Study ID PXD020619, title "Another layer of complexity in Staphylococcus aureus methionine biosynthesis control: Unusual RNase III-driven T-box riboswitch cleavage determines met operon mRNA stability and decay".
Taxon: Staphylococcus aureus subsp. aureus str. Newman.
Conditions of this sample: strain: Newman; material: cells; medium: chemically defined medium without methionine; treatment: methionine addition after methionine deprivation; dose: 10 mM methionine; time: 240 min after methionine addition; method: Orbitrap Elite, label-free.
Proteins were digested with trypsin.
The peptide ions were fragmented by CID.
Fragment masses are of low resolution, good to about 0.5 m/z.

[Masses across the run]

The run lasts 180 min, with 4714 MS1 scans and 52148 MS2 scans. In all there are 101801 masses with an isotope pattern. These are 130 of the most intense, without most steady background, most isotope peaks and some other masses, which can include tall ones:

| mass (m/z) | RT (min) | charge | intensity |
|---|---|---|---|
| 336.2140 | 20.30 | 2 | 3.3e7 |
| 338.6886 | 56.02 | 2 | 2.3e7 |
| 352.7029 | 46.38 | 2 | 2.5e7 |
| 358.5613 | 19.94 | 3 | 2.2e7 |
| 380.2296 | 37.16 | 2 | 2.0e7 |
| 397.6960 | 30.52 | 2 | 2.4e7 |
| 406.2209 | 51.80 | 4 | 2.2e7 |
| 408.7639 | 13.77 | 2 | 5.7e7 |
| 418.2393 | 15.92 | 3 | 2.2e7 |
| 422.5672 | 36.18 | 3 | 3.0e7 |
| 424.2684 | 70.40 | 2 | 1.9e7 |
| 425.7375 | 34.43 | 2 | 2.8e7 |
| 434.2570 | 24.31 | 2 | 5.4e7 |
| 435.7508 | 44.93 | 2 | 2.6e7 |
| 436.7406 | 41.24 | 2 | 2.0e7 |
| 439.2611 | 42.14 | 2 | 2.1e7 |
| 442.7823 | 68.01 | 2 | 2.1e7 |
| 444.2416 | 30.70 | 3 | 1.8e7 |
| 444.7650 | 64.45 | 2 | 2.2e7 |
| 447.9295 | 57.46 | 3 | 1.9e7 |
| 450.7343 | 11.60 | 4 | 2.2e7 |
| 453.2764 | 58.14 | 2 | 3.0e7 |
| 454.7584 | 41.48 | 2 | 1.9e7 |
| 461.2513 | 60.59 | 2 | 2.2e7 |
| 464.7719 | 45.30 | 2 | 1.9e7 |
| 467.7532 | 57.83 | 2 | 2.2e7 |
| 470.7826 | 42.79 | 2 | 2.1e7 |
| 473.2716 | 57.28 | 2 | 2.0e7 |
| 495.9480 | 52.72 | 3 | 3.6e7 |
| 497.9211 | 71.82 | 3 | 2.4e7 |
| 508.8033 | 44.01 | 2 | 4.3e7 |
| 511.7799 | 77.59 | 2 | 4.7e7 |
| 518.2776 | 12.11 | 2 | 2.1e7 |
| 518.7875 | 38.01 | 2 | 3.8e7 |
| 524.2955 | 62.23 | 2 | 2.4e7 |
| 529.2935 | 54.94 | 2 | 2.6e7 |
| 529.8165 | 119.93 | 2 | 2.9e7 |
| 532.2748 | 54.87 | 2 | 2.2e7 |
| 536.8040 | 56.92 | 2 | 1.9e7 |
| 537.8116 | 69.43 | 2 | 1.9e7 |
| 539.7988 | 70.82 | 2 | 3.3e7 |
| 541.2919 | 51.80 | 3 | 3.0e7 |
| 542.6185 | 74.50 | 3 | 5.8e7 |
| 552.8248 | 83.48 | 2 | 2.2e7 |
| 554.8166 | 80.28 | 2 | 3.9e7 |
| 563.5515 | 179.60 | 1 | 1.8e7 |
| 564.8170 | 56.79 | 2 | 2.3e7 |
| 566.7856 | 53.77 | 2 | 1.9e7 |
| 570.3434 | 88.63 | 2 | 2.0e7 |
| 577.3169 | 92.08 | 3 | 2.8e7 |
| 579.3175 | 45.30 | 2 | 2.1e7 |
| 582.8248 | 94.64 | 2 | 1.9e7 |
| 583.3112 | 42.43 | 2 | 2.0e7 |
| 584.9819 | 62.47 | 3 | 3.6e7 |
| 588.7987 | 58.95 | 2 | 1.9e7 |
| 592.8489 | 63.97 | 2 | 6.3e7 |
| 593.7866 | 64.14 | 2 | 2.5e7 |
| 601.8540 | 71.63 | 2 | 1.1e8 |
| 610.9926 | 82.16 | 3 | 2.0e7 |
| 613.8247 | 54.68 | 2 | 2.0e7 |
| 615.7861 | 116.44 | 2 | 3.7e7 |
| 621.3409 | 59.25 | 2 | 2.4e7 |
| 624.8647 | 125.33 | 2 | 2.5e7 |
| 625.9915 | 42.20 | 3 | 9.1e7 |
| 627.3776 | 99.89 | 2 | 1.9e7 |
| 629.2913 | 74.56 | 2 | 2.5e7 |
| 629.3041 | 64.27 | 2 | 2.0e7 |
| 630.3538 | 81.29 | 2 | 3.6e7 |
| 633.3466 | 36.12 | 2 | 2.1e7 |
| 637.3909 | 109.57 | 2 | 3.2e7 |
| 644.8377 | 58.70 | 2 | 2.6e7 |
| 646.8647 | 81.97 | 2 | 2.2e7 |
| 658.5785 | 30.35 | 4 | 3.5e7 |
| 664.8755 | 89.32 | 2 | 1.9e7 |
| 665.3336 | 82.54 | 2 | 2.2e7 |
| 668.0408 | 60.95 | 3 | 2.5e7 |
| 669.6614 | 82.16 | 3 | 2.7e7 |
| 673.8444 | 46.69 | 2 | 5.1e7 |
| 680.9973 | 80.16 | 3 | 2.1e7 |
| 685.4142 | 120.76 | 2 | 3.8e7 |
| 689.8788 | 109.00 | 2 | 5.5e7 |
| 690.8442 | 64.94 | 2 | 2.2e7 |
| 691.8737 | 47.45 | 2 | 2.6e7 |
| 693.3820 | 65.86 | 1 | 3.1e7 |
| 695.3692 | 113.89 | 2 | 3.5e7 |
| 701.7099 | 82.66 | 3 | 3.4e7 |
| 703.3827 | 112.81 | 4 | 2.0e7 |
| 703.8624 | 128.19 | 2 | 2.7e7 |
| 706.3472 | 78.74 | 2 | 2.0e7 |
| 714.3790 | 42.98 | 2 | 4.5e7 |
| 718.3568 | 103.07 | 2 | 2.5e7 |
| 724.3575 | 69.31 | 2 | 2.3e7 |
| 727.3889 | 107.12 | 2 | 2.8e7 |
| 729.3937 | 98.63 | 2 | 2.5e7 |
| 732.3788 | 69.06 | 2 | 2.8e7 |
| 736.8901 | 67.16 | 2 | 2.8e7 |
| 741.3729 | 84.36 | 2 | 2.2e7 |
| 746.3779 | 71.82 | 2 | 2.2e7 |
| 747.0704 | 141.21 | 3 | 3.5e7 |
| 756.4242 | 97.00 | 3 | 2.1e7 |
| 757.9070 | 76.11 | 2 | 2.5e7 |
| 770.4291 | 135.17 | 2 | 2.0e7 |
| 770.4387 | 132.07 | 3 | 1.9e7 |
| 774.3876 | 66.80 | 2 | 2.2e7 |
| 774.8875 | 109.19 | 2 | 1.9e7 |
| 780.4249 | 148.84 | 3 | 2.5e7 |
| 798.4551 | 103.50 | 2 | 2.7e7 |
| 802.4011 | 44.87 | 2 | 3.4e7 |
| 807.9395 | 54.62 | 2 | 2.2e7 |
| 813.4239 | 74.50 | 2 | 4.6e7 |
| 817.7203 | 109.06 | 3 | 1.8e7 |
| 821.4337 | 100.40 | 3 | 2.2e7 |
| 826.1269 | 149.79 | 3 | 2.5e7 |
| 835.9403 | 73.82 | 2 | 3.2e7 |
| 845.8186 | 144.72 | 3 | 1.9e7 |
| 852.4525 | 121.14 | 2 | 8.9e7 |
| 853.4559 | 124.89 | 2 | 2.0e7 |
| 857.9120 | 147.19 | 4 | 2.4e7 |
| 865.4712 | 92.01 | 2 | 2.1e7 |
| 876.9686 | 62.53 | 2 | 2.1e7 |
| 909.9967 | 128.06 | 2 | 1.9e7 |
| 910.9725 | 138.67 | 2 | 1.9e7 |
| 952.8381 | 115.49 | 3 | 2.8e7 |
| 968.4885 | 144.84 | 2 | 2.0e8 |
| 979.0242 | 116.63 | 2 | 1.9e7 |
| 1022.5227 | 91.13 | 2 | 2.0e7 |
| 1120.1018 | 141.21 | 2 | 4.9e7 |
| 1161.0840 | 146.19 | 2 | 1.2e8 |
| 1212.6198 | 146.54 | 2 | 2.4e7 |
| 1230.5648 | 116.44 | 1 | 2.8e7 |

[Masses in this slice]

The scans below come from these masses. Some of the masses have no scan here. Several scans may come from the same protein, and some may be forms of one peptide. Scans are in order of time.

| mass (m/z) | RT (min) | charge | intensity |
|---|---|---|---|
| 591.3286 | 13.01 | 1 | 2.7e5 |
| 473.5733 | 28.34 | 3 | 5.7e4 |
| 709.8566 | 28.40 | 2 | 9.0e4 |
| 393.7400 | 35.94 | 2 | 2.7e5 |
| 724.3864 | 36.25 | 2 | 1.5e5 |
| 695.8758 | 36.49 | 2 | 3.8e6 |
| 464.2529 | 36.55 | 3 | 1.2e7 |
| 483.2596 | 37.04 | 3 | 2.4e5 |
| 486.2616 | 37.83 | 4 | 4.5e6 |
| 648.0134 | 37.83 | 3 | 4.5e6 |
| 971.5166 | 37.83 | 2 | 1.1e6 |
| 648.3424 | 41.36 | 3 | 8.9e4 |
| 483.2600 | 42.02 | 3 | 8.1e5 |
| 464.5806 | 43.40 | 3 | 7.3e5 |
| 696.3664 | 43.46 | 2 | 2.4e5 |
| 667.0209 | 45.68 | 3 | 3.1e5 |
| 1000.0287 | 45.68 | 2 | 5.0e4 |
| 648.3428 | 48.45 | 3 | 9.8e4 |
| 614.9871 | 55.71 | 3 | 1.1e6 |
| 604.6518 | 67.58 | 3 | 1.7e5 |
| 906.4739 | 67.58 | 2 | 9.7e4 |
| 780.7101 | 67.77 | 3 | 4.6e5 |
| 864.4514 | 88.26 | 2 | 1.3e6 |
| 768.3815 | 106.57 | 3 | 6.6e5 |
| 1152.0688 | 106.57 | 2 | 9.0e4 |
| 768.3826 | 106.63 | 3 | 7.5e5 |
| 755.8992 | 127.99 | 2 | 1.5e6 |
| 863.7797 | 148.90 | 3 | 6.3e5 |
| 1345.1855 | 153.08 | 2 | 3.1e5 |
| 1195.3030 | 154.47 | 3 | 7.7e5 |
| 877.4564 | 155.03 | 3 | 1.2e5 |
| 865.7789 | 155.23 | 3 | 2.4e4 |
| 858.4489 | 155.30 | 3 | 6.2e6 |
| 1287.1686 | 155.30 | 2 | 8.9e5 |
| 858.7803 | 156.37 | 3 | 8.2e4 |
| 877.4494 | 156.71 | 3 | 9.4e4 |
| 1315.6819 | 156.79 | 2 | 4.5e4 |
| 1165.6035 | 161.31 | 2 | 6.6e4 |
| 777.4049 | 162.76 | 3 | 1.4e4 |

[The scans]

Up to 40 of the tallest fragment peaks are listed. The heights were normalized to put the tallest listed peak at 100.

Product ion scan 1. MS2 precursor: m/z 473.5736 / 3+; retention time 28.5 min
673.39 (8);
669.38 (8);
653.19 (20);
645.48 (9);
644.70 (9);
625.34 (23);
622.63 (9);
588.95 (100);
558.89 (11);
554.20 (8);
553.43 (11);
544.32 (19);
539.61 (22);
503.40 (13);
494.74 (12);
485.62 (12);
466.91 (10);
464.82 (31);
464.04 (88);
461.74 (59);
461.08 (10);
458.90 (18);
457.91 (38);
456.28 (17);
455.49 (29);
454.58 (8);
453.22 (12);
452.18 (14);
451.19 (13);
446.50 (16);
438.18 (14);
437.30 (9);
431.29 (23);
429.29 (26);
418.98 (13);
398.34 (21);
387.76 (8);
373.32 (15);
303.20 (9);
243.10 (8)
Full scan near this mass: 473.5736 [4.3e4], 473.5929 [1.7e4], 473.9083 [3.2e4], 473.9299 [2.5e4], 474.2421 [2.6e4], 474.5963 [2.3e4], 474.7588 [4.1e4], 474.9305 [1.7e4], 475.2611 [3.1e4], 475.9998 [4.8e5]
Putative peptide: MREVETELQQR
Assignment confidence: 0.99
Protein: D-isomer specific 2-hydroxyacid dehydrogenase family protein (NWMN_1754, A0A0H3KDL7)
Annotation: 431.29 -> y3; 544.32 -> y4; 438.18 -> b7 2+; 452.18 -> y7 2+; 494.74 -> b8 2+; 558.89 -> b9 2+; 303.20 -> y2; 387.76 -> y6 2+; 673.39 -> y5

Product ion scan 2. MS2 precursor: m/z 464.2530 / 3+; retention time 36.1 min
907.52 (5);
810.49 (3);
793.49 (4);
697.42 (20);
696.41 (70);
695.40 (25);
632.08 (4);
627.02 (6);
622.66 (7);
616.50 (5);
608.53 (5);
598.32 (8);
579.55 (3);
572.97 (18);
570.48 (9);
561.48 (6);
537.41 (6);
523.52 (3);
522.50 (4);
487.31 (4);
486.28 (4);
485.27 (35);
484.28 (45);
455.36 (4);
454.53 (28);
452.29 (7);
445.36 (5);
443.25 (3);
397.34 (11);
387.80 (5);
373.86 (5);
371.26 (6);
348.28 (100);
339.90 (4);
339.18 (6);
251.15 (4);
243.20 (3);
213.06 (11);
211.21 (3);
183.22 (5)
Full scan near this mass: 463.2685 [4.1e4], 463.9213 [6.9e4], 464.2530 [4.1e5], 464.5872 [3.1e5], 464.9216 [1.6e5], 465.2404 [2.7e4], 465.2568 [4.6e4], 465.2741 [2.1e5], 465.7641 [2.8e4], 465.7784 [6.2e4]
Putative peptide: RDVLPDPIHNSK
Assignment confidence: 0.99
Protein: Small ribosomal subunit protein uS7 (rpsG, A6QEJ8)
Annotation: 348.28 -> y3 or y6 2+; 696.41 -> b6; 484.28 -> b4; 485.27 -> y4; 454.53 -> y8 2+; 695.40 -> y6; 697.42 -> b6 iso1; 397.34 -> b7 2+; 570.48 -> b10-H2O 2+; 598.32 -> y5; 371.26 -> b3; 907.52 -> y8; 486.28 -> y4 iso1; 522.50 -> b9 2+; 793.49 -> b7; 579.55 -> b10 2+; 810.49 -> y7

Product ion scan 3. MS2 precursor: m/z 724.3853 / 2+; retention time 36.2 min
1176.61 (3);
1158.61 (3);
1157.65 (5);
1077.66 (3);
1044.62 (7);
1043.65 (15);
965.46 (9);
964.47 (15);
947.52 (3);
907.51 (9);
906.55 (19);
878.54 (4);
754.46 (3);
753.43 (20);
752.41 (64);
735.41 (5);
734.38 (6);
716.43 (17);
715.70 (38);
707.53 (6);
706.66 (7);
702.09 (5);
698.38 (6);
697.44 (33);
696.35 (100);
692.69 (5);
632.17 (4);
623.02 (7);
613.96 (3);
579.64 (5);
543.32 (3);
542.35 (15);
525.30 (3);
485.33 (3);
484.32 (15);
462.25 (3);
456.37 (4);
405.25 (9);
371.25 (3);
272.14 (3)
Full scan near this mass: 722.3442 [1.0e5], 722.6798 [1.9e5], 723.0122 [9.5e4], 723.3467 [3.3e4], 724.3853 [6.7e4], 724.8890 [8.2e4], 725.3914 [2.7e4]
Putative peptide: no confident match

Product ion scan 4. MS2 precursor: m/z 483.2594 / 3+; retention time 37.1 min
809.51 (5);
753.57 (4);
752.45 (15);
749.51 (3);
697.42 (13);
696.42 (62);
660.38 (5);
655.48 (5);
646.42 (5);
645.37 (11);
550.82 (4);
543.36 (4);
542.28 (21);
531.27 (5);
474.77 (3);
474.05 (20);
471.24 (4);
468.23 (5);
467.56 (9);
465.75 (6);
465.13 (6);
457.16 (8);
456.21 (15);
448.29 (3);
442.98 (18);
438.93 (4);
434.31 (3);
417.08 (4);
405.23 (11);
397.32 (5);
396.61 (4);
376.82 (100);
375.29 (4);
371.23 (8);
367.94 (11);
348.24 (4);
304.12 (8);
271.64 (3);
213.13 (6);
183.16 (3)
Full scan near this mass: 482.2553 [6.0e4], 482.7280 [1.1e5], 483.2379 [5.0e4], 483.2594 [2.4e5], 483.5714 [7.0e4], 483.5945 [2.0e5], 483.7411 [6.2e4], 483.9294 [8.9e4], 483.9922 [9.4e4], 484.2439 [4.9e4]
Against scan 2, the neutral mass is about 57.02 Da heavier. The peaks in common include that scan's b3, b6 and b7 2+. Shifted by that mass, divided by the ion's charge: scan 2's b9 2+ to 550.82, y4 to 542.28, y5 to 655.48, y6 to 752.45.
Putative peptide: RDVLPDPIH[Carbamidomethyl]NSK
Assignment confidence: 0.70
Runners-up: something else - 0.30
Protein: Small ribosomal subunit protein uS7 (rpsG, A6QEJ8), if the peptide is right
Annotation: 376.82 -> y6 2+; 696.42 -> b6; 542.28 -> y4; 474.05 -> y8-H2O 2+; 752.45 -> y6; 697.42 -> b6 iso1; 367.94 -> y6-H2O 2+ or b9 3+; 371.23 -> b3; 397.32 -> b7 2+; 655.48 -> y5; 550.82 -> b9 2+; 348.24 -> y3; 753.57 -> y6 iso1; 543.36 -> y4 iso1; 434.31 -> y7 2+; 271.64 -> y4 2+

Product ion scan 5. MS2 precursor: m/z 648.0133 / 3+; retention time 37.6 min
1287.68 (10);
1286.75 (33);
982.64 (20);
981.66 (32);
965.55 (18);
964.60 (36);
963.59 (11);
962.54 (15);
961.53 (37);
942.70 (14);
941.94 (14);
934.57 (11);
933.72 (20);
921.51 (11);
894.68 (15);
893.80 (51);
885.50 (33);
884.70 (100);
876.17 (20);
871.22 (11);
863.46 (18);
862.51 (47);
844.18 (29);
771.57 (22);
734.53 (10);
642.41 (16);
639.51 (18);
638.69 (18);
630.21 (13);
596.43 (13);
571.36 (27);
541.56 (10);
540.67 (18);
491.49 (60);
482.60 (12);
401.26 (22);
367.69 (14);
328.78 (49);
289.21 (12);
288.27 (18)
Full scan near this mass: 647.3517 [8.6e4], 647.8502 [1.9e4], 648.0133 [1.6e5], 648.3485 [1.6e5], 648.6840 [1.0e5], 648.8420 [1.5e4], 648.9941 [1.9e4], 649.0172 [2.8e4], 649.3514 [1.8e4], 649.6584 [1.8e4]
Putative peptide: RVGGSNYQVPVEVRPER
Assignment confidence: 0.99
Protein: Small ribosomal subunit protein uS7 (rpsG, A6QEJ8)
Annotation: 884.70 -> b16 2+ or y7; 491.49 -> y8 2+; 893.80 -> y16 2+; 328.78 -> y5 2+; 862.51 -> b8; 961.53 -> b9; 964.60 -> y8-NH3; 1286.75 -> b12; 981.66 -> y8; 844.18 -> y15 2+; 571.36 -> b6; 771.57 -> b14 2+; 401.26 -> y3; 982.64 -> y8 iso1; 965.55 -> y8-NH3 iso1; 863.46 -> b8 iso1; 642.41 -> precursor-H2O 3+; 962.54 -> b9 iso1; 367.69 -> b7 2+; 734.53 -> b7 or y12-H2O 2+; 1287.68 -> b12 iso1

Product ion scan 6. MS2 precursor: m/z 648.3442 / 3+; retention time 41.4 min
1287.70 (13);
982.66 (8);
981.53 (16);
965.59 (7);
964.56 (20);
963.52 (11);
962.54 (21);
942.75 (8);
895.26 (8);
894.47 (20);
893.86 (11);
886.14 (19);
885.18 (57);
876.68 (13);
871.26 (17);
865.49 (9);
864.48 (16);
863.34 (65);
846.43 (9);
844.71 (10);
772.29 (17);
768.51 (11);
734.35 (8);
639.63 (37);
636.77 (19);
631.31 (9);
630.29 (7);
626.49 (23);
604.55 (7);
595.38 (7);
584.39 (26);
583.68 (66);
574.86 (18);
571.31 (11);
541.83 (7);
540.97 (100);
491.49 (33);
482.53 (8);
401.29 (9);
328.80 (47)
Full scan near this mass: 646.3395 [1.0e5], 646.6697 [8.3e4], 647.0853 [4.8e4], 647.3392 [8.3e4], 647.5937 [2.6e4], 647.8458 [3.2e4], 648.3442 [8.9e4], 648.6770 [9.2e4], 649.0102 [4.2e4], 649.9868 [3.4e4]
Relative to scan 5, this peptide measures about 0.99 Da heavier. Recurring here: scan 5's b6, y3, y5 2+, y8, y8 2+ and y16 2+.
Putative peptide: RVGGSNYQ[Deamidated]VPVEVRPER
Assignment confidence: 0.95
Protein: Small ribosomal subunit protein uS7 (rpsG, A6QEJ8)
Annotation: 540.97 -> y9 2+; 863.34 -> b8; 885.18 -> b16 2+; 328.80 -> y5 2+; 491.49 -> y8 2+; 962.54 -> b9; 964.56 -> y8-NH3; 772.29 -> b14 2+; 981.53 -> y8; 864.48 -> b8 iso1; 1287.70 -> b12; 768.51 -> y6-NH3; 571.31 -> b6; 893.86 -> y16 2+; 963.52 -> b9 iso1; 844.71 -> y15 2+; 846.43 -> b8-NH3; 401.29 -> y3; 982.66 -> y8 iso1; 734.35 -> b7; 965.59 -> y8-NH3 iso1

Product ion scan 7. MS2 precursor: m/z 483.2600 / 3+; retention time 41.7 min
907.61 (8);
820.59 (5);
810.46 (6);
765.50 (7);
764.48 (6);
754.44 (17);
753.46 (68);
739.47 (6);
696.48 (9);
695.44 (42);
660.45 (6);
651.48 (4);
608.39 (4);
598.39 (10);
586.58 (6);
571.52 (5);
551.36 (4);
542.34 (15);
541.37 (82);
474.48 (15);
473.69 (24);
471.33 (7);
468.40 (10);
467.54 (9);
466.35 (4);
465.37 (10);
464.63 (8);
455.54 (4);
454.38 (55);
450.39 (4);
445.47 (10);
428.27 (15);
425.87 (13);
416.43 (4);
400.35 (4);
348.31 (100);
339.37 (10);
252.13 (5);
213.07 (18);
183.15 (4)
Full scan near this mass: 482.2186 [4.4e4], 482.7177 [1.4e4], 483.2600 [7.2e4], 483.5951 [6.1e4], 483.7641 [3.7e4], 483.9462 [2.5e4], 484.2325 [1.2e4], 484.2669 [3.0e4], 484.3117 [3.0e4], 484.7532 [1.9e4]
Relative to scan 2, this peptide measures about 57.02 Da heavier. Recurring here: scan 2's y5, y6, y7, y8 and y8 2+. Moved by the same mass, divided by the ion's charge: scan 2's b3 to 428.27, b4 to 541.37, b6 to 753.46, b7 2+ to 425.87.
Putative peptide: [Carbamidomethyl]-RDVLPDPIHNSK
Assignment confidence: 0.65
Runners-up: RD[Carbamidomethyl]VLPDPIHNSK - 0.05; something else - 0.30
The doubt is over which residue is modified.
Protein: Small ribosomal subunit protein uS7 (rpsG, A6QEJ8), if the peptide is right
Annotation, taking the likeliest candidate: 348.31 -> y3 or y6 2+; 541.37 -> b4; 753.46 -> b6; 454.38 -> y8 2+; 695.44 -> y6; 754.44 -> b6 iso1; 542.34 -> b4 iso1; 428.27 -> b3; 425.87 -> b7 2+; 598.39 -> y5; 339.37 -> y6-H2O 2+; 445.47 -> y8-H2O 2+; 696.48 -> y6 iso1; 907.61 -> y8; 810.46 -> y7; 651.48 -> b11 2+; 400.35 -> a3

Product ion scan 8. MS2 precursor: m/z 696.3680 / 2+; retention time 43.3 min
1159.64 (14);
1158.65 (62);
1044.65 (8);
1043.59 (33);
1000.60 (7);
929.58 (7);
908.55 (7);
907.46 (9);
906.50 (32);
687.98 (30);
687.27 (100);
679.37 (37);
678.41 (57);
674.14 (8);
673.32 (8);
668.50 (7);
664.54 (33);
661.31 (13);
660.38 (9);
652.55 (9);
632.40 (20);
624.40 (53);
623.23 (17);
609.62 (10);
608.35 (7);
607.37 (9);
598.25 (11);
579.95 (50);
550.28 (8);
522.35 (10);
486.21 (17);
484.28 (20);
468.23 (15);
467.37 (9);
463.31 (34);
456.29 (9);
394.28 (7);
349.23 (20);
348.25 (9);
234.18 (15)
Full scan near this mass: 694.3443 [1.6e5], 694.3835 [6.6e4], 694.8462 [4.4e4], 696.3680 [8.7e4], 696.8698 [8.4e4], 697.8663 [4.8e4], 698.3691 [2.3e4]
Relative to scan 2, this peptide measures about 0.98 Da heavier. Recurring here: that scan's b4, b9 2+ and b10 2+.
Putative peptide: RDVLPDPIHN[Deamidated]SK
Assignment confidence: 0.99
Protein: Small ribosomal subunit protein uS7 (rpsG, A6QEJ8)
Annotation: 687.27 -> precursor-H2O 2+; 1158.65 -> b10; 678.41 -> b6-H2O; 579.95 -> b10 2+; 1043.59 -> b9; 906.50 -> b8; 484.28 -> b4; 349.23 -> y3; 486.21 -> y4; 234.18 -> y2; 468.23 -> y4-H2O; 1159.64 -> b10 iso1; 522.35 -> b9 2+; 467.37 -> b4-NH3; 456.29 -> a4; 907.46 -> b8 iso1; 1044.65 -> b9 iso1; 668.50 -> a6

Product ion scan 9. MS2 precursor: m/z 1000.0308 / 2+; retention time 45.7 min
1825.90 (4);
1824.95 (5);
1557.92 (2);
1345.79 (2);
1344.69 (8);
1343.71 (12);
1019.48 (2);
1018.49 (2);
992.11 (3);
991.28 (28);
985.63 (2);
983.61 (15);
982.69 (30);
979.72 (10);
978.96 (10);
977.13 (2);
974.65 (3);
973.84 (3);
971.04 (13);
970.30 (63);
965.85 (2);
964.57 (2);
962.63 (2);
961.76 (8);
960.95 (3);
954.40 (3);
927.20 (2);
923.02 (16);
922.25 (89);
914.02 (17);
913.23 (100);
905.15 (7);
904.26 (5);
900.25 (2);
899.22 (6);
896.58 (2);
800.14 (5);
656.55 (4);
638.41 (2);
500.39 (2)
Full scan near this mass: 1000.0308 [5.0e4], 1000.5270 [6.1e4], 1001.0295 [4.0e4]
Putative peptide: none found

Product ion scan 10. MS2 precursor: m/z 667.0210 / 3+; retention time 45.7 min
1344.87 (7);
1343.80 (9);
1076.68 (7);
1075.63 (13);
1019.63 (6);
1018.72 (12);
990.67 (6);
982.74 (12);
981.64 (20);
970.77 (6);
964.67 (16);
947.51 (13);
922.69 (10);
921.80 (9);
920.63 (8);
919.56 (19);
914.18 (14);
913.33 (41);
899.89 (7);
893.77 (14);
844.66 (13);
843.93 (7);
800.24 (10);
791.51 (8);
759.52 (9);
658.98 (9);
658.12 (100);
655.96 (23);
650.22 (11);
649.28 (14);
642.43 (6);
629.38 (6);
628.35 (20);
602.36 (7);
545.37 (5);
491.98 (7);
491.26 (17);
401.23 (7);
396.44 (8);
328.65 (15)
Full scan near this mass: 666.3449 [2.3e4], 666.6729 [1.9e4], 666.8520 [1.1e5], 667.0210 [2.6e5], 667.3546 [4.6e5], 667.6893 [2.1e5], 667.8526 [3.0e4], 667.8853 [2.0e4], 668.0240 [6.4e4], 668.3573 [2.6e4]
Compared with scan 5, this peptide measures about 57.02 Da heavier. Recurring here: that scan's y3, y8, y8 2+, y15 2+ and y16 2+. Shifted by that mass, divided by the ion's charge: that scan's b6 to 628.35, b7 2+ to 396.44, b8 to 919.56, b9 to 1018.72, b12 to 1343.80.
Putative peptide: [Carbamidomethyl]-RVGGSNYQVPVEVRPER
Assignment confidence: 0.65
Runners-up: something else - 0.35
Protein: Small ribosomal subunit protein uS7 (rpsG, A6QEJ8), if the peptide is right
Annotation: 913.33 -> b16 2+; 628.35 -> b6; 981.64 -> y8; 919.56 -> b8; 491.26 -> y8 2+; 893.77 -> y16 2+; 982.74 -> y8 iso1; 1018.72 -> b9; 800.24 -> b14 2+; 1343.80 -> b12; 920.63 -> b8 iso1; 396.44 -> b7 2+; 791.51 -> b7; 843.93 -> y15 2+; 401.23 -> y3; 1344.87 -> b12 iso1; 629.38 -> b6 iso1; 1019.63 -> b9 iso1

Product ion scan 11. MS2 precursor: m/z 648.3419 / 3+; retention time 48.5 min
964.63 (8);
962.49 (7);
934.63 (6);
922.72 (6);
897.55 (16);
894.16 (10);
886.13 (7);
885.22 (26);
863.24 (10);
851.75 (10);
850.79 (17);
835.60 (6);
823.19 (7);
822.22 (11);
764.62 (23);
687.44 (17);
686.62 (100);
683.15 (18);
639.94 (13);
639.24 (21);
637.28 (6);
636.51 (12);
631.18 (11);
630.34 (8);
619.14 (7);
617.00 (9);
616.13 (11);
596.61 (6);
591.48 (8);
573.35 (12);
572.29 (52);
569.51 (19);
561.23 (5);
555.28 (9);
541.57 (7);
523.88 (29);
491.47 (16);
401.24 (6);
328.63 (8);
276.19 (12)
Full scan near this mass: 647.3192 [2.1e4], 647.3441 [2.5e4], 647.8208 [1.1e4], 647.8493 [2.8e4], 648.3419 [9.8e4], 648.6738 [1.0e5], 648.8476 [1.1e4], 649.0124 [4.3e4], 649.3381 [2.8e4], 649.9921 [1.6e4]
The same precursor as scan 6, but 7 min later. A modification may sit on another residue here, which would move the fragments between the two sites. Recurring here: that scan's b8, b9, y3, y8 2+ and y16 2+.
Putative peptide: RVGGSN[Deamidated]YQVPVEVRPER
Assignment confidence: 0.90
Protein: Small ribosomal subunit protein uS7 (rpsG, A6QEJ8)
Annotation: 686.62 -> y11 2+; 572.29 -> b6; 885.22 -> b16 2+ or y16-H2O 2+; 491.47 -> y8 2+; 573.35 -> b6 iso1; 863.24 -> b8; 894.16 -> y16 2+; 555.28 -> b6-NH3; 962.49 -> b9; 401.24 -> y3

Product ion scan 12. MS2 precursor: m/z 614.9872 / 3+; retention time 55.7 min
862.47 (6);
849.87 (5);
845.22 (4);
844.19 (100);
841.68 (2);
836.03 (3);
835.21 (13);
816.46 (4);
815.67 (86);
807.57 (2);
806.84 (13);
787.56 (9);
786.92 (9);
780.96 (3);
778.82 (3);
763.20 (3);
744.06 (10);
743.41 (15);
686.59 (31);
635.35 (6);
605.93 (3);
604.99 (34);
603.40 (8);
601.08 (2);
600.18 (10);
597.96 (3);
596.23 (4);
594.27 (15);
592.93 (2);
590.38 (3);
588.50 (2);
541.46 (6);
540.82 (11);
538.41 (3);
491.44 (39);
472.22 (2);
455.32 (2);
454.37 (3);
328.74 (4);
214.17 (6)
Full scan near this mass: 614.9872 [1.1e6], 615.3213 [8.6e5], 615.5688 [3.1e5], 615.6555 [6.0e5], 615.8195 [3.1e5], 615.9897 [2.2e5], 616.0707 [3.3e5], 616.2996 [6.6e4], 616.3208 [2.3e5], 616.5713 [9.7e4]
Against scan 5, this peptide measures about 99.08 Da lighter. The peaks in common include scan 5's y5 2+, y8 2+ and y15 2+. Moved by the same mass: scan 5's b6 to 472.22 (b5 here), b8 to 763.20 (b7 here), b9 to 862.47 (b8 here).
Putative peptide: [Carbamidomethyl]-VGGSNYQVPVEVRPER
Assignment confidence: 0.75
Runners-up: something else - 0.25
Protein: Small ribosomal subunit protein uS7 (rpsG, A6QEJ8), if the peptide is right
Annotation: 844.19 -> y15 2+; 815.67 -> y14 2+; 491.44 -> y8 2+; 604.99 -> y10 2+; 686.59 -> y11 2+; 594.27 -> b11 2+; 743.41 -> y12 2+; 806.84 -> y14-H2O 2+ or y14-NH3 2+; 835.21 -> b15 2+ or y15-H2O 2+; 540.82 -> y9 2+; 786.92 -> y13 2+; 635.35 -> b6; 862.47 -> b8; 214.17 -> b2; 328.74 -> y5 2+; 763.20 -> b7; 472.22 -> b5

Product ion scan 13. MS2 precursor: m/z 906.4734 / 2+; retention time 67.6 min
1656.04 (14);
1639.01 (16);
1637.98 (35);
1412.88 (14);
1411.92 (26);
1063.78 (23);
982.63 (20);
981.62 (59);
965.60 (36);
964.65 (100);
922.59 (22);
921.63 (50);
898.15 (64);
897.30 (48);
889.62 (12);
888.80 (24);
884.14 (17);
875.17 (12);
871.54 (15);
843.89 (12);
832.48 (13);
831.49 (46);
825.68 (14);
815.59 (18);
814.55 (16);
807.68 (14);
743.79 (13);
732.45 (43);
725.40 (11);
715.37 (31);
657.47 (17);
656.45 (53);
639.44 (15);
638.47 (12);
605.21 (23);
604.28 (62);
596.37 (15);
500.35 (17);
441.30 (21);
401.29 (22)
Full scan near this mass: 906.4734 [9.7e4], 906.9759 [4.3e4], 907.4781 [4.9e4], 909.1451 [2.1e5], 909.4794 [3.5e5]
Against scan 5, the neutral mass is about 130.09 Da lighter. Recurring here: that scan's y3, y8 and y15 2+. Shifted by that mass: that scan's b6 to 441.30 (b5 here), b8 to 732.45 (b7 here), b9 to 831.49 (b8 here).
Putative peptide: [Delta:H(2)C(2)]-VGGSNYQVPVEVRPER
Assignment confidence: 0.90
Protein: Small ribosomal subunit protein uS7 (rpsG, A6QEJ8)
Annotation: 604.28 -> b6; 981.62 -> y8; 656.45 -> y5; 897.30 -> precursor-H2O 2+; 831.49 -> b8; 732.45 -> b7; 1637.98 -> b15; 715.37 -> b7-NH3; 1411.92 -> b13; 605.21 -> b6 iso1; 401.29 -> y3; 441.30 -> b5; 982.63 -> y8 iso1; 815.59 -> y14 2+; 657.47 -> y5 iso1; 1639.01 -> b15 iso1; 639.44 -> y5-NH3; 1412.88 -> b13 iso1; 832.48 -> b8 iso1; 743.79 -> y12 2+; 638.47 -> y5-H2O; 843.89 -> y15 2+

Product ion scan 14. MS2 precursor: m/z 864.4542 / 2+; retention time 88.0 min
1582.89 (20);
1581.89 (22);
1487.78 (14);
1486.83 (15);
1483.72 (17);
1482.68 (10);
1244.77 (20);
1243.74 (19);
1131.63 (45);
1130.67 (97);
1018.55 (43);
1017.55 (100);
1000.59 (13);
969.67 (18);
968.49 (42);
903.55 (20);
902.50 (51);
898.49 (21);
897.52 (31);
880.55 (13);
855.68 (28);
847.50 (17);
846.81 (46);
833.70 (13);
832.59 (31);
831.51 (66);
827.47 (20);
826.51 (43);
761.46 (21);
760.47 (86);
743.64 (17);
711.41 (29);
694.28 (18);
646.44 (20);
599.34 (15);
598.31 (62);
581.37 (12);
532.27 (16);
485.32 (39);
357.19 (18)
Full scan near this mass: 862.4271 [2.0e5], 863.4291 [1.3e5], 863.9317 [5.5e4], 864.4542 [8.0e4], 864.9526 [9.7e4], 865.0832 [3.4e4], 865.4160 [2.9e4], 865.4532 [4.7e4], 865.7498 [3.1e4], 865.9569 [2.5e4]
Putative peptide: [Carbamidomethyl]-LANEILDAANNTGGAVK
Assignment confidence: 0.70
Runners-up: something else - 0.30
Protein: Small ribosomal subunit protein uS7 (rpsG, A6QEJ8), if the peptide is right
Annotation: 1017.55 -> y11; 1130.67 -> y12; 760.47 -> y8; 831.51 -> y9; 598.31 -> b5; 902.50 -> y10; 1131.63 -> y12 iso1; 826.51 -> b7; 1018.55 -> y11 iso1; 968.49 -> b9; 485.32 -> b4; 897.52 -> b8; 832.59 -> y9 iso1; 711.41 -> b6; 855.68 -> precursor-H2O 2+; 1581.89 -> b16; 898.49 -> b8 iso1; 761.46 -> y8 iso1; 1582.89 -> b16 iso1; 646.44 -> y7; 903.55 -> y10 iso1; 827.47 -> b7 iso1; 1243.74 -> y13; 357.19 -> y4-NH3; 969.67 -> b9 iso1; 532.27 -> y6; 599.34 -> b5 iso1; 1486.83 -> y15; 1487.78 -> y15 iso1; 880.55 -> b8-NH3; 1000.59 -> y11-NH3; 581.37 -> b5-NH3; 1482.68 -> b15

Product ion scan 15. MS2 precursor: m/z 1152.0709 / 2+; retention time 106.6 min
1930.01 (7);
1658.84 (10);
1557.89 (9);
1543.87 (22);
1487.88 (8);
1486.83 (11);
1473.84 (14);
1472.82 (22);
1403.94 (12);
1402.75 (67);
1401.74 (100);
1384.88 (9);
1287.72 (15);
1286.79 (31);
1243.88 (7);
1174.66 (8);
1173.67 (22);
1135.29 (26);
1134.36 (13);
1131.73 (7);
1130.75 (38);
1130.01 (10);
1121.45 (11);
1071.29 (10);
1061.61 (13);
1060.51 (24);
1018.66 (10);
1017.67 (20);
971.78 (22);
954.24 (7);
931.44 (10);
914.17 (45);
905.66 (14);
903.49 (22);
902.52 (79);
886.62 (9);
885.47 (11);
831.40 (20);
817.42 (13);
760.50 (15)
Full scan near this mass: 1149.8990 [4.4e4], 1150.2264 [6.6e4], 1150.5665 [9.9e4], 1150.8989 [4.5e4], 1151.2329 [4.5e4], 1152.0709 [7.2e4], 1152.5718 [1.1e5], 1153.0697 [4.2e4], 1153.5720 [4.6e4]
Putative peptide: TMEDRLANEILDAANNTGGAVK
Assignment confidence: 0.99
Protein: Small ribosomal subunit protein uS7 (rpsG, A6QEJ8)
Annotation: 1401.74 -> b12; 902.52 -> y10; 1402.75 -> b12 iso1; 914.17 -> y18 2+; 1130.75 -> y12; 1286.79 -> b11; 1060.51 -> b9; 1472.82 -> b13; 971.78 -> y19 2+; 1543.87 -> b14; 1173.67 -> b10; 831.40 -> y9; 1017.67 -> y11; 1287.72 -> b11 iso1; 760.50 -> y8; 1473.84 -> b13 iso1; 1061.61 -> b9 iso1; 817.42 -> b7; 1486.83 -> y15; 885.47 -> y10-NH3; 931.44 -> b8; 1018.66 -> y11 iso1; 1557.89 -> y16; 1174.66 -> b10 iso1; 1487.88 -> y15 iso1; 1243.88 -> y13; 1131.73 -> y12 iso1; 1930.01 -> b18

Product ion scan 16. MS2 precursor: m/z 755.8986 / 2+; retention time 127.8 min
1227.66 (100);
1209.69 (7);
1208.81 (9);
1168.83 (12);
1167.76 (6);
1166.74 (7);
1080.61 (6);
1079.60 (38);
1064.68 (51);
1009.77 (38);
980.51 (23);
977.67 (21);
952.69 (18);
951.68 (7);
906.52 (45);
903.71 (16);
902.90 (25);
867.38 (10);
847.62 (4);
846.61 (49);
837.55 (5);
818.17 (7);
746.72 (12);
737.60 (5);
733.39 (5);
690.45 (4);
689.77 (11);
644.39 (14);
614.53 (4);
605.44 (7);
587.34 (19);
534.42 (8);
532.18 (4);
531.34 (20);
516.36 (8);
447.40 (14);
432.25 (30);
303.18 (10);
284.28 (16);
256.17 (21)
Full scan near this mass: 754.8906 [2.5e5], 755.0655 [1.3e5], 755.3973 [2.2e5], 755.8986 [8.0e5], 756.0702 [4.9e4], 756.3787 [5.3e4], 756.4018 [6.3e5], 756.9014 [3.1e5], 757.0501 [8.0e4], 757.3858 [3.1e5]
Putative peptide: [Carbamidomethyl]-ILYSAFDLVEQR
Assignment confidence: 0.70
Runners-up: something else - 0.30
Protein: Small ribosomal subunit protein uS7 (rpsG, A6QEJ8), if the peptide is right
Annotation: 1227.66 -> y10; 1064.68 -> y9; 906.52 -> y7; 1079.60 -> b9; 432.25 -> y3; 980.51 -> b8; 977.67 -> y8; 256.17 -> a2; 531.34 -> y4; 587.34 -> b5-H2O; 284.28 -> b2; 644.39 -> y5; 447.40 -> b3; 746.72 -> precursor-H2O 2+; 867.38 -> b7; 303.18 -> y2; 1208.81 -> b10; 534.42 -> b4; 516.36 -> b4-H2O; 605.44 -> b5; 1080.61 -> b9 iso1; 532.18 -> y4 iso1; 614.53 -> y10 2+

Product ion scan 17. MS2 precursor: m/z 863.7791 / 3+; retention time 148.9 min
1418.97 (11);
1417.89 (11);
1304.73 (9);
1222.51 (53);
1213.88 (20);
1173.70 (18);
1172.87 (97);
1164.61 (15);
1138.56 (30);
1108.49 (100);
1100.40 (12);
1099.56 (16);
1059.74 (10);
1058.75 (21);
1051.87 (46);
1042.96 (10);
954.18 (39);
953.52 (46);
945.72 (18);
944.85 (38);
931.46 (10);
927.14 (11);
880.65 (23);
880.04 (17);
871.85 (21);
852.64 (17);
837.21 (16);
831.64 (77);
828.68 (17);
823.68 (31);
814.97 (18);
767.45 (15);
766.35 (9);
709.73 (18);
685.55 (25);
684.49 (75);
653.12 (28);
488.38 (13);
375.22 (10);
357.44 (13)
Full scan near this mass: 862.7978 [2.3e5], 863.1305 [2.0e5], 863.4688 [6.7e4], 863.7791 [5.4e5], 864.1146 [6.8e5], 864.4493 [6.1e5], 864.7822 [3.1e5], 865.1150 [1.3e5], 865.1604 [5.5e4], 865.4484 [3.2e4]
Putative peptide: SGRDALEVFEEAINNIM[Oxidation]PVLEVK
Assignment confidence: 0.99
Protein: Small ribosomal subunit protein uS7 (rpsG, A6QEJ8)
Annotation: 1108.49 -> b20 2+; 1172.87 -> y10 or b21 2+; 831.64 -> y7; 684.49 -> y6; 1222.51 -> b22 2+; 953.52 -> b17 2+; 1051.87 -> b19 2+; 944.85 -> y8; 823.68 -> b15 2+; 653.12 -> b12 2+; 685.55 -> y6 iso1; 1058.75 -> y9; 709.73 -> b13 2+; 945.72 -> y8 iso1; 880.04 -> b16 2+; 828.68 -> b8; 357.44 -> y3-H2O; 488.38 -> y4; 1418.97 -> b13 iso1; 1417.89 -> b13; 1059.74 -> y9 iso1; 375.22 -> y3; 931.46 -> y16 2+; 766.35 -> b14 2+; 1304.73 -> b12

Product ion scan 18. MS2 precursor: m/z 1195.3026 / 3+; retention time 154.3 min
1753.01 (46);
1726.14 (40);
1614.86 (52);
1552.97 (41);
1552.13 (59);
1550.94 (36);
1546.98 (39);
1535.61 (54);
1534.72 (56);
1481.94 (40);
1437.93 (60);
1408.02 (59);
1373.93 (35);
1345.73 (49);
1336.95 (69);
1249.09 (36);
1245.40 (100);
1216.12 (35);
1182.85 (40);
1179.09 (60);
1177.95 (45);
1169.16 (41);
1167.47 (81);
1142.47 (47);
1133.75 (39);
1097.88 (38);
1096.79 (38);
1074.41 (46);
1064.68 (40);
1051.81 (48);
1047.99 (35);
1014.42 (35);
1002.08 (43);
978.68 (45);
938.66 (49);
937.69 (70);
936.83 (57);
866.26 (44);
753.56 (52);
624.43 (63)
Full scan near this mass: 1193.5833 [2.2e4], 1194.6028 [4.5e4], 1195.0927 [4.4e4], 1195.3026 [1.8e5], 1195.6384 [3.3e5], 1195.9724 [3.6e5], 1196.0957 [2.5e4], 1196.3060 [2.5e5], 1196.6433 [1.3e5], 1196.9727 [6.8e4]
Putative peptide: WIAWFATGVNTLPLDYIADHGILLTN[Deamidated]GKGVQAK
Assignment confidence: 0.35
Runners-up: FGEPSQEAQEIYNIVLEAETSAIQAIKPGIPLK - 0.15; something else - 0.50
Protein: D-isomer specific 2-hydroxyacid dehydrogenase family protein (NWMN_1754, A0A0H3KDL7), if the peptide is right
Annotation, taking the likeliest candidate: 1074.41 -> b19 2+; 1169.16 -> y22 2+

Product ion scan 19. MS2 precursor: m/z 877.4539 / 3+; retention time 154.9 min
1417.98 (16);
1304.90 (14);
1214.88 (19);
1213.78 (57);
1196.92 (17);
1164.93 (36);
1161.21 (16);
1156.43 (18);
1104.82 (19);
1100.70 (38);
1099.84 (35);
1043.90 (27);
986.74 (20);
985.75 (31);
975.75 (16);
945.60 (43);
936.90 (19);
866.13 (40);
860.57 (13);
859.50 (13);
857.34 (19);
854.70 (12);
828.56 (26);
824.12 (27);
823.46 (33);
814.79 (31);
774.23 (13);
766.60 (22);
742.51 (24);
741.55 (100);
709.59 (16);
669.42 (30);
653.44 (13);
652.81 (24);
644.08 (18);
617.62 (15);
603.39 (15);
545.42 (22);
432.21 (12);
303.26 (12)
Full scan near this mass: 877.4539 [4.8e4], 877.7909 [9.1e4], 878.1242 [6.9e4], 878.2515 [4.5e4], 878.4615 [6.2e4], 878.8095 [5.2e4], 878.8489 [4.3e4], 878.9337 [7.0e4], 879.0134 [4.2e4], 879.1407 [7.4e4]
Putative peptide: no reliable match

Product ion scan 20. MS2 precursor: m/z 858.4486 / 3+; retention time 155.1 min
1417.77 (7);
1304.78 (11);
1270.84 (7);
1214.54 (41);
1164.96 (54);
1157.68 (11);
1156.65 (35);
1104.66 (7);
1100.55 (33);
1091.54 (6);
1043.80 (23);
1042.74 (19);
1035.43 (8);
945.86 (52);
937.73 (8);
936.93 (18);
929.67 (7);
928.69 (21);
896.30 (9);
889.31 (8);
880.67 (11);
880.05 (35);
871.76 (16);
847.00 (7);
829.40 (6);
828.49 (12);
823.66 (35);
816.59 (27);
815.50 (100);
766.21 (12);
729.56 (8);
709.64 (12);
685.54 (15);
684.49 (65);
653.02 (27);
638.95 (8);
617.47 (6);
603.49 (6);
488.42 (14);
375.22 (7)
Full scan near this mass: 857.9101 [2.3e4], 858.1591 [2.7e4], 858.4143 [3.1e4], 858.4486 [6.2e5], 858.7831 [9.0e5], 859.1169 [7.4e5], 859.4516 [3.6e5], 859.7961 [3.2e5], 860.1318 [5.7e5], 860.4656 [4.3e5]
Relative to scan 17, this peptide measures about 15.99 Da lighter. The peaks in common include that scan's b13, b13 2+, b14 2+, b15 2+, b16 2+, y3, y4 and y6. Shifted by that mass, divided by the ion's charge: scan 17's b17 2+ to 945.86, b19 2+ to 1043.80, b20 2+ to 1100.55, b22 2+ to 1214.54, y7 to 815.50.
Putative peptide: SGRDALEVFEEAINNIMPVLEVK
Assignment confidence: 0.99
Protein: Small ribosomal subunit protein uS7 (rpsG, A6QEJ8)
Annotation: 815.50 -> y7; 684.49 -> y6; 1164.96 -> b21 2+; 945.86 -> b17 2+; 1214.54 -> b22 2+; 1156.65 -> y10; 880.05 -> b16 2+; 823.66 -> b15 2+; 1100.55 -> b20 2+; 653.02 -> b12 2+; 816.59 -> y7 iso1; 1043.80 -> b19 2+; 928.69 -> y8; 1042.74 -> y9; 936.93 -> b17-H2O 2+ or b17-NH3 2+; 685.54 -> y6 iso1; 488.42 -> y4; 828.49 -> b8; 766.21 -> b14 2+; 709.64 -> b13 2+; 1157.68 -> y10 iso1; 1304.78 -> b12; 729.56 -> b7; 1417.77 -> b13; 375.22 -> y3; 1104.66 -> b10; 929.67 -> y8 iso1; 829.40 -> b8 iso1; 617.47 -> b11 2+

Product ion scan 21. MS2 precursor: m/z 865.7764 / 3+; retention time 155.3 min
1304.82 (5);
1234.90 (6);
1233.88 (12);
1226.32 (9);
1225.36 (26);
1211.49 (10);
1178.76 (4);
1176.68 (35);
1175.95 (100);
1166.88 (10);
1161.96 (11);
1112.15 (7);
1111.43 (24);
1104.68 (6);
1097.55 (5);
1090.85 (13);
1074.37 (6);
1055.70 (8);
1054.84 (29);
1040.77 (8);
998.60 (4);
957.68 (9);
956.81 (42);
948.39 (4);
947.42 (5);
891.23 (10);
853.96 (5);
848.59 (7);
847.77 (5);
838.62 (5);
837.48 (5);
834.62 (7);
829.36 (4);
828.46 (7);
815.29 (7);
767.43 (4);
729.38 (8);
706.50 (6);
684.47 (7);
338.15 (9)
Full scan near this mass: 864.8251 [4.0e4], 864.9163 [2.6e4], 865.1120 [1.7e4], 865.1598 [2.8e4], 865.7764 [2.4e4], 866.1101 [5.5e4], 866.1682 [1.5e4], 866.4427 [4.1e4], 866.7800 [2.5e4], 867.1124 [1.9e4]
Putative peptide: no reliable match

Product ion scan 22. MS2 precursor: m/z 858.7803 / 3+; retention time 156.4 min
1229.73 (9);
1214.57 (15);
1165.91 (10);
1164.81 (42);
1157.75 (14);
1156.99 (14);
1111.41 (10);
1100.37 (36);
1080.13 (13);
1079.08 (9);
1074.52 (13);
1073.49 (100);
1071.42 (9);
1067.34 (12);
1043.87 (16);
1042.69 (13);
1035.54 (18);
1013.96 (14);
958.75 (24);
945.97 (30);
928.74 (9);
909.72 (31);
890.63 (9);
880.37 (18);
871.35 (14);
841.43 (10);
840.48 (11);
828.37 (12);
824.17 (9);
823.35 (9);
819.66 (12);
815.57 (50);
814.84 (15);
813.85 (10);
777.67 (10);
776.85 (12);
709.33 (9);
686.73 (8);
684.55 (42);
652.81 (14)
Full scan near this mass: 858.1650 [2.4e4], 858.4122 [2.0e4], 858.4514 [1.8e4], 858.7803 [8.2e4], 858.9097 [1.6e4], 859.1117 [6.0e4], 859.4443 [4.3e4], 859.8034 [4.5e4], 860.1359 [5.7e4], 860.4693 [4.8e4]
Compared with scan 20, this peptide measures about 1.00 Da heavier. The peaks in common include scan 20's b12 2+, b17 2+, b20 2+, y6, y7, y8 and y9.
Putative peptide: SGRDALEVFEEAIN[Deamidated]NIMPVLEVK
Assignment confidence: 0.80
Runners-up: SGRDALEVFEEAINN[Deamidated]IMPVLEVK - 0.10
The doubt is over which residue is modified.
Protein: Small ribosomal subunit protein uS7 (rpsG, A6QEJ8)
Annotation, taking the likeliest candidate: 815.57 -> y7; 684.55 -> y6; 1100.37 -> b20 2+; 945.97 -> b17 2+; 652.81 -> b12 2+; 1157.75 -> y10; 1080.13 -> y19 2+; 1042.69 -> y9; 928.74 -> y8; 824.17 -> b15 2+

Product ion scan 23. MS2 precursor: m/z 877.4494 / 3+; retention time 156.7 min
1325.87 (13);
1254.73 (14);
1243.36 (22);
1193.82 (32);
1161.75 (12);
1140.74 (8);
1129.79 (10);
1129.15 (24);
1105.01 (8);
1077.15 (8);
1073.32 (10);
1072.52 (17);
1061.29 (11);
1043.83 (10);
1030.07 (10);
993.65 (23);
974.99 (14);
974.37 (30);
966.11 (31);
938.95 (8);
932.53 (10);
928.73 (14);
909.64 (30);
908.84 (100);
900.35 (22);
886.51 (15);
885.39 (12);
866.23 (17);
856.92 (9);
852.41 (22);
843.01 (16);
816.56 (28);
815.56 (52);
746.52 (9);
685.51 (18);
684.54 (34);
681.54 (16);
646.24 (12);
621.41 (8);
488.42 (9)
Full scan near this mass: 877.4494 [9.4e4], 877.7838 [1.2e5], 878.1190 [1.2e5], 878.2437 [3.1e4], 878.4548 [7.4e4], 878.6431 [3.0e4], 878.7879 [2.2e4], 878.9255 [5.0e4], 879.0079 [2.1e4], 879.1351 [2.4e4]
Putative peptide: not identified

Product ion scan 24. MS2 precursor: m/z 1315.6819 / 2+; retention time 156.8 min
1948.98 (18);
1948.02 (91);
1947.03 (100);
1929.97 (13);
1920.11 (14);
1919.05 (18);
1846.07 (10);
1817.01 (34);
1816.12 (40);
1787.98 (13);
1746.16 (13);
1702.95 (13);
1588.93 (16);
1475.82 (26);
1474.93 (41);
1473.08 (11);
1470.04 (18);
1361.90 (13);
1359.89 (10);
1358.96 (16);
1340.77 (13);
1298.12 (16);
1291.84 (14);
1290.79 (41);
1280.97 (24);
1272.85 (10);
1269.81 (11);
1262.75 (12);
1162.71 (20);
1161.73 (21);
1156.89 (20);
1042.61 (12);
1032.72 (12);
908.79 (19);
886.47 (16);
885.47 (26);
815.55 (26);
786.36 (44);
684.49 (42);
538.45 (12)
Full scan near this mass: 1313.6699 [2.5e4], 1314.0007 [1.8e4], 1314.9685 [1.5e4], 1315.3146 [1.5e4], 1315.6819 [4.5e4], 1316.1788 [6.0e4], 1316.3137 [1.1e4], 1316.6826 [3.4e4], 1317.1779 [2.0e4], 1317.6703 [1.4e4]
Putative peptide: [Carbamidomethyl]-SGRDALEVFEEAINNIMPVLEVK
Assignment confidence: 0.40
Runners-up: SGRD[Carbamidomethyl]ALEVFEEAINNIMPVLEVK - 0.10; SGRDALE[Carbamidomethyl]VFEEAINNIMPVLEVK - 0.10; something else - 0.40
The doubt is over which residue is modified.
Protein: Small ribosomal subunit protein uS7 (rpsG, A6QEJ8), if the peptide is right
Annotation, taking the likeliest candidate: 1947.03 -> b17; 1948.02 -> b17 iso1; 786.36 -> b7; 684.49 -> y6; 1474.93 -> b13; 1290.79 -> b11; 1816.12 -> b16; 1817.01 -> b16 iso1; 885.47 -> b8; 1475.82 -> b13 iso1; 815.55 -> y7; 1161.73 -> b10; 1156.89 -> y10; 908.79 -> b16 2+; 1470.04 -> y13; 1919.05 -> a17; 886.47 -> b8 iso1; 1588.93 -> b14; 1291.84 -> b11 iso1; 1702.95 -> b15; 1340.77 -> y12; 1361.90 -> b12; 1929.97 -> b17-NH3; 1746.16 -> y15; 1787.98 -> a16; 1032.72 -> b9; 1262.75 -> a11; 1042.61 -> y9; 1269.81 -> y11; 1272.85 -> b11-H2O

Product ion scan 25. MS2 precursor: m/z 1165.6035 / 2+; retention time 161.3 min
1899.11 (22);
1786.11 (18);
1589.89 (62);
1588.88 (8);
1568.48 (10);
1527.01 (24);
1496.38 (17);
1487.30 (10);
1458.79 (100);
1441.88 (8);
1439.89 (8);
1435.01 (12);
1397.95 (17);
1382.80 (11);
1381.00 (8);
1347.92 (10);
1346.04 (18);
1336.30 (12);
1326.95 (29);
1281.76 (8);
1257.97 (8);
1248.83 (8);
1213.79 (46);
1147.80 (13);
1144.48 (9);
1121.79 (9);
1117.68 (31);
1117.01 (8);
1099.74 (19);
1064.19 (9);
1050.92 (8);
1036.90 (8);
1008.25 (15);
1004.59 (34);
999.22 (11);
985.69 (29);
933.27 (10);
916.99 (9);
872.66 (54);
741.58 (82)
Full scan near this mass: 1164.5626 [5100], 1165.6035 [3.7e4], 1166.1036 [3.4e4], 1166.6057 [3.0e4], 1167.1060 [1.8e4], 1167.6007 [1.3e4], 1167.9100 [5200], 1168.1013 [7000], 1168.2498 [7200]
Putative peptide: DALEVFEEAINNIMPVLE[Carbamidomethyl]VK
Assignment confidence: 0.55
Runners-up: DALEVFEEAINNIMPVLEVK[Carbamidomethyl] - 0.20; something else - 0.25
The doubt is over which residue is modified.
Protein: Small ribosomal subunit protein uS7 (rpsG, A6QEJ8), if the peptide is right
Annotation, taking the likeliest candidate: 1458.79 -> b13; 741.58 -> y6; 1589.89 -> b14; 872.66 -> y7; 1213.79 -> y10; 1004.59 -> b9; 1117.68 -> b10; 1326.95 -> y11; 985.69 -> y8; 1527.01 -> y13; 1899.11 -> b17; 1099.74 -> y9; 1786.11 -> b16 or y15-NH3; 1397.95 -> y12; 1441.88 -> b13-NH3

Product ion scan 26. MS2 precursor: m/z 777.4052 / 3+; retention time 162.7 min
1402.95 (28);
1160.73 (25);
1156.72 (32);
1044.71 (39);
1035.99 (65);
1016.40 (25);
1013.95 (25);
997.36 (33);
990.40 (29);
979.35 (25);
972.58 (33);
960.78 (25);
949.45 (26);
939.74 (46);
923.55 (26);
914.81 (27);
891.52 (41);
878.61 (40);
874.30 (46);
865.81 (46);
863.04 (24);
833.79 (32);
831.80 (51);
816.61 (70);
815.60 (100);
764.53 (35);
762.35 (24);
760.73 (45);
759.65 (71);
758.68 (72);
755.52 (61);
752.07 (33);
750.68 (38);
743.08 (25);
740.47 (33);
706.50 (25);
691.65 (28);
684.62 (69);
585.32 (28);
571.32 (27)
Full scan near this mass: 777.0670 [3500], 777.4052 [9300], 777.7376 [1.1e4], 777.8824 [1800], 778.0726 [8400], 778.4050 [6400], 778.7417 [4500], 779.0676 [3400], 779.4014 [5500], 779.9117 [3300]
Putative peptide: [Carbamidomethyl]-DALEVFEEAINNIMPVLEVK
Assignment confidence: 0.35
Runners-up: something else - 0.65
Protein: Small ribosomal subunit protein uS7 (rpsG, A6QEJ8), if the peptide is right
Annotation: 815.60 -> y7; 758.68 -> b13 2+; 684.62 -> y6; 1156.72 -> y10; 990.40 -> b8; 585.32 -> b5; 1402.95 -> b12

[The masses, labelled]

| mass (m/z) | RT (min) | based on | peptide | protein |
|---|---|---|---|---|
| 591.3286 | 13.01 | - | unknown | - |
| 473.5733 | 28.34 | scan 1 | MREVETELQQR | D-isomer specific 2-hydroxyacid dehydrogenase family protein (A0A0H3KDL7) |
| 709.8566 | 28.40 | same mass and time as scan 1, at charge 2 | MREVETELQQR | D-isomer specific 2-hydroxyacid dehydrogenase family protein (A0A0H3KDL7) |
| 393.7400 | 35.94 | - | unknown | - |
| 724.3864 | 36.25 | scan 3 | unknown | - |
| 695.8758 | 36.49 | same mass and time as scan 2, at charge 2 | RDVLPDPIHNSK | rpsG |
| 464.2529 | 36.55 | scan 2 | RDVLPDPIHNSK | rpsG |
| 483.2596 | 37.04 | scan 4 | RDVLPDPIH[Carbamidomethyl]NSK (uncertain) | rpsG, if the peptide is right |
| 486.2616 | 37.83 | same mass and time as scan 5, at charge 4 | RVGGSNYQVPVEVRPER | rpsG |
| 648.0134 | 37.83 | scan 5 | RVGGSNYQVPVEVRPER | rpsG |
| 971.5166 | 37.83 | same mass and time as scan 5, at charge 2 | RVGGSNYQVPVEVRPER | rpsG |
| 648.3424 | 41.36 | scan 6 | RVGGSNYQ[Deamidated]VPVEVRPER | rpsG |
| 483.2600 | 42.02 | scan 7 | [Carbamidomethyl]-RDVLPDPIHNSK (uncertain) | rpsG, if the peptide is right |
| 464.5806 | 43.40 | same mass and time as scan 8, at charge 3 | RDVLPDPIHN[Deamidated]SK | rpsG |
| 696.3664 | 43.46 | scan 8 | RDVLPDPIHN[Deamidated]SK | rpsG |
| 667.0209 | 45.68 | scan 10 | [Carbamidomethyl]-RVGGSNYQVPVEVRPER (uncertain) | rpsG, if the peptide is right |
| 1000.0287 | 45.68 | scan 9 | unknown | - |
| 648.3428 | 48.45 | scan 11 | RVGGSN[Deamidated]YQVPVEVRPER | rpsG |
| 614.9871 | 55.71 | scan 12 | [Carbamidomethyl]-VGGSNYQVPVEVRPER (uncertain) | rpsG, if the peptide is right |
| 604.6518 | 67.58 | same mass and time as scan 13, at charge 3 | [Delta:H(2)C(2)]-VGGSNYQVPVEVRPER | rpsG |
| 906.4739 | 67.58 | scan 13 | [Delta:H(2)C(2)]-VGGSNYQVPVEVRPER | rpsG |
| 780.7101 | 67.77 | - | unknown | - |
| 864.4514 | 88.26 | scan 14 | [Carbamidomethyl]-LANEILDAANNTGGAVK (uncertain) | rpsG, if the peptide is right |
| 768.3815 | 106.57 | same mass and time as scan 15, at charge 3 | TMEDRLANEILDAANNTGGAVK | rpsG |
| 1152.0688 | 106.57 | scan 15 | TMEDRLANEILDAANNTGGAVK | rpsG |
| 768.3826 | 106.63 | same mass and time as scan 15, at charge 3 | TMEDRLANEILDAANNTGGAVK | rpsG |
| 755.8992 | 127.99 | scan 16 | [Carbamidomethyl]-ILYSAFDLVEQR (uncertain) | rpsG, if the peptide is right |
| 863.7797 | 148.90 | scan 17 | SGRDALEVFEEAINNIM[Oxidation]PVLEVK | rpsG |
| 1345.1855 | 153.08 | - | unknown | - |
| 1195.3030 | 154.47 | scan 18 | WIAWFATGVNTLPLDYIADHGILLTN[Deamidated]GKGVQAK (only a guess) | D-isomer specific 2-hydroxyacid dehydrogenase family protein (A0A0H3KDL7), if the peptide is right |
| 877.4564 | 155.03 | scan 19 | unknown | - |
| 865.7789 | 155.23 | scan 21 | unknown | - |
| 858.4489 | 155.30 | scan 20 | SGRDALEVFEEAINNIMPVLEVK | rpsG |
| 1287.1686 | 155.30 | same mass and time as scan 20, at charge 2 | SGRDALEVFEEAINNIMPVLEVK | rpsG |
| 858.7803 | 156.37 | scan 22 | SGRDALEVFEEAIN[Deamidated]NIMPVLEVK (site uncertain) | rpsG |
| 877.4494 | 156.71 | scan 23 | unknown | - |
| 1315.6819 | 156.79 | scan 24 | [Carbamidomethyl]-SGRDALEVFEEAINNIMPVLEVK (only a guess) | rpsG, if the peptide is right |
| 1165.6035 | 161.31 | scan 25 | DALEVFEEAINNIMPVLE[Carbamidomethyl]VK (uncertain) | rpsG, if the peptide is right |
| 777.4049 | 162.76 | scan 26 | [Carbamidomethyl]-DALEVFEEAINNIMPVLEVK (only a guess) | rpsG, if the peptide is right |

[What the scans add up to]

- Scans 2, 5, 6, 8, 11, 13, 15, 17, 20 and 22: 5 peptides of Small ribosomal subunit protein uS7 (rpsG, A6QEJ8). These scans cover residues 10-21, 54-76, 79-95 and 115-136 of its 156 residues. Scans 4, 7, 10, 12, 14, 16, 24, 25 and 26 may belong here too.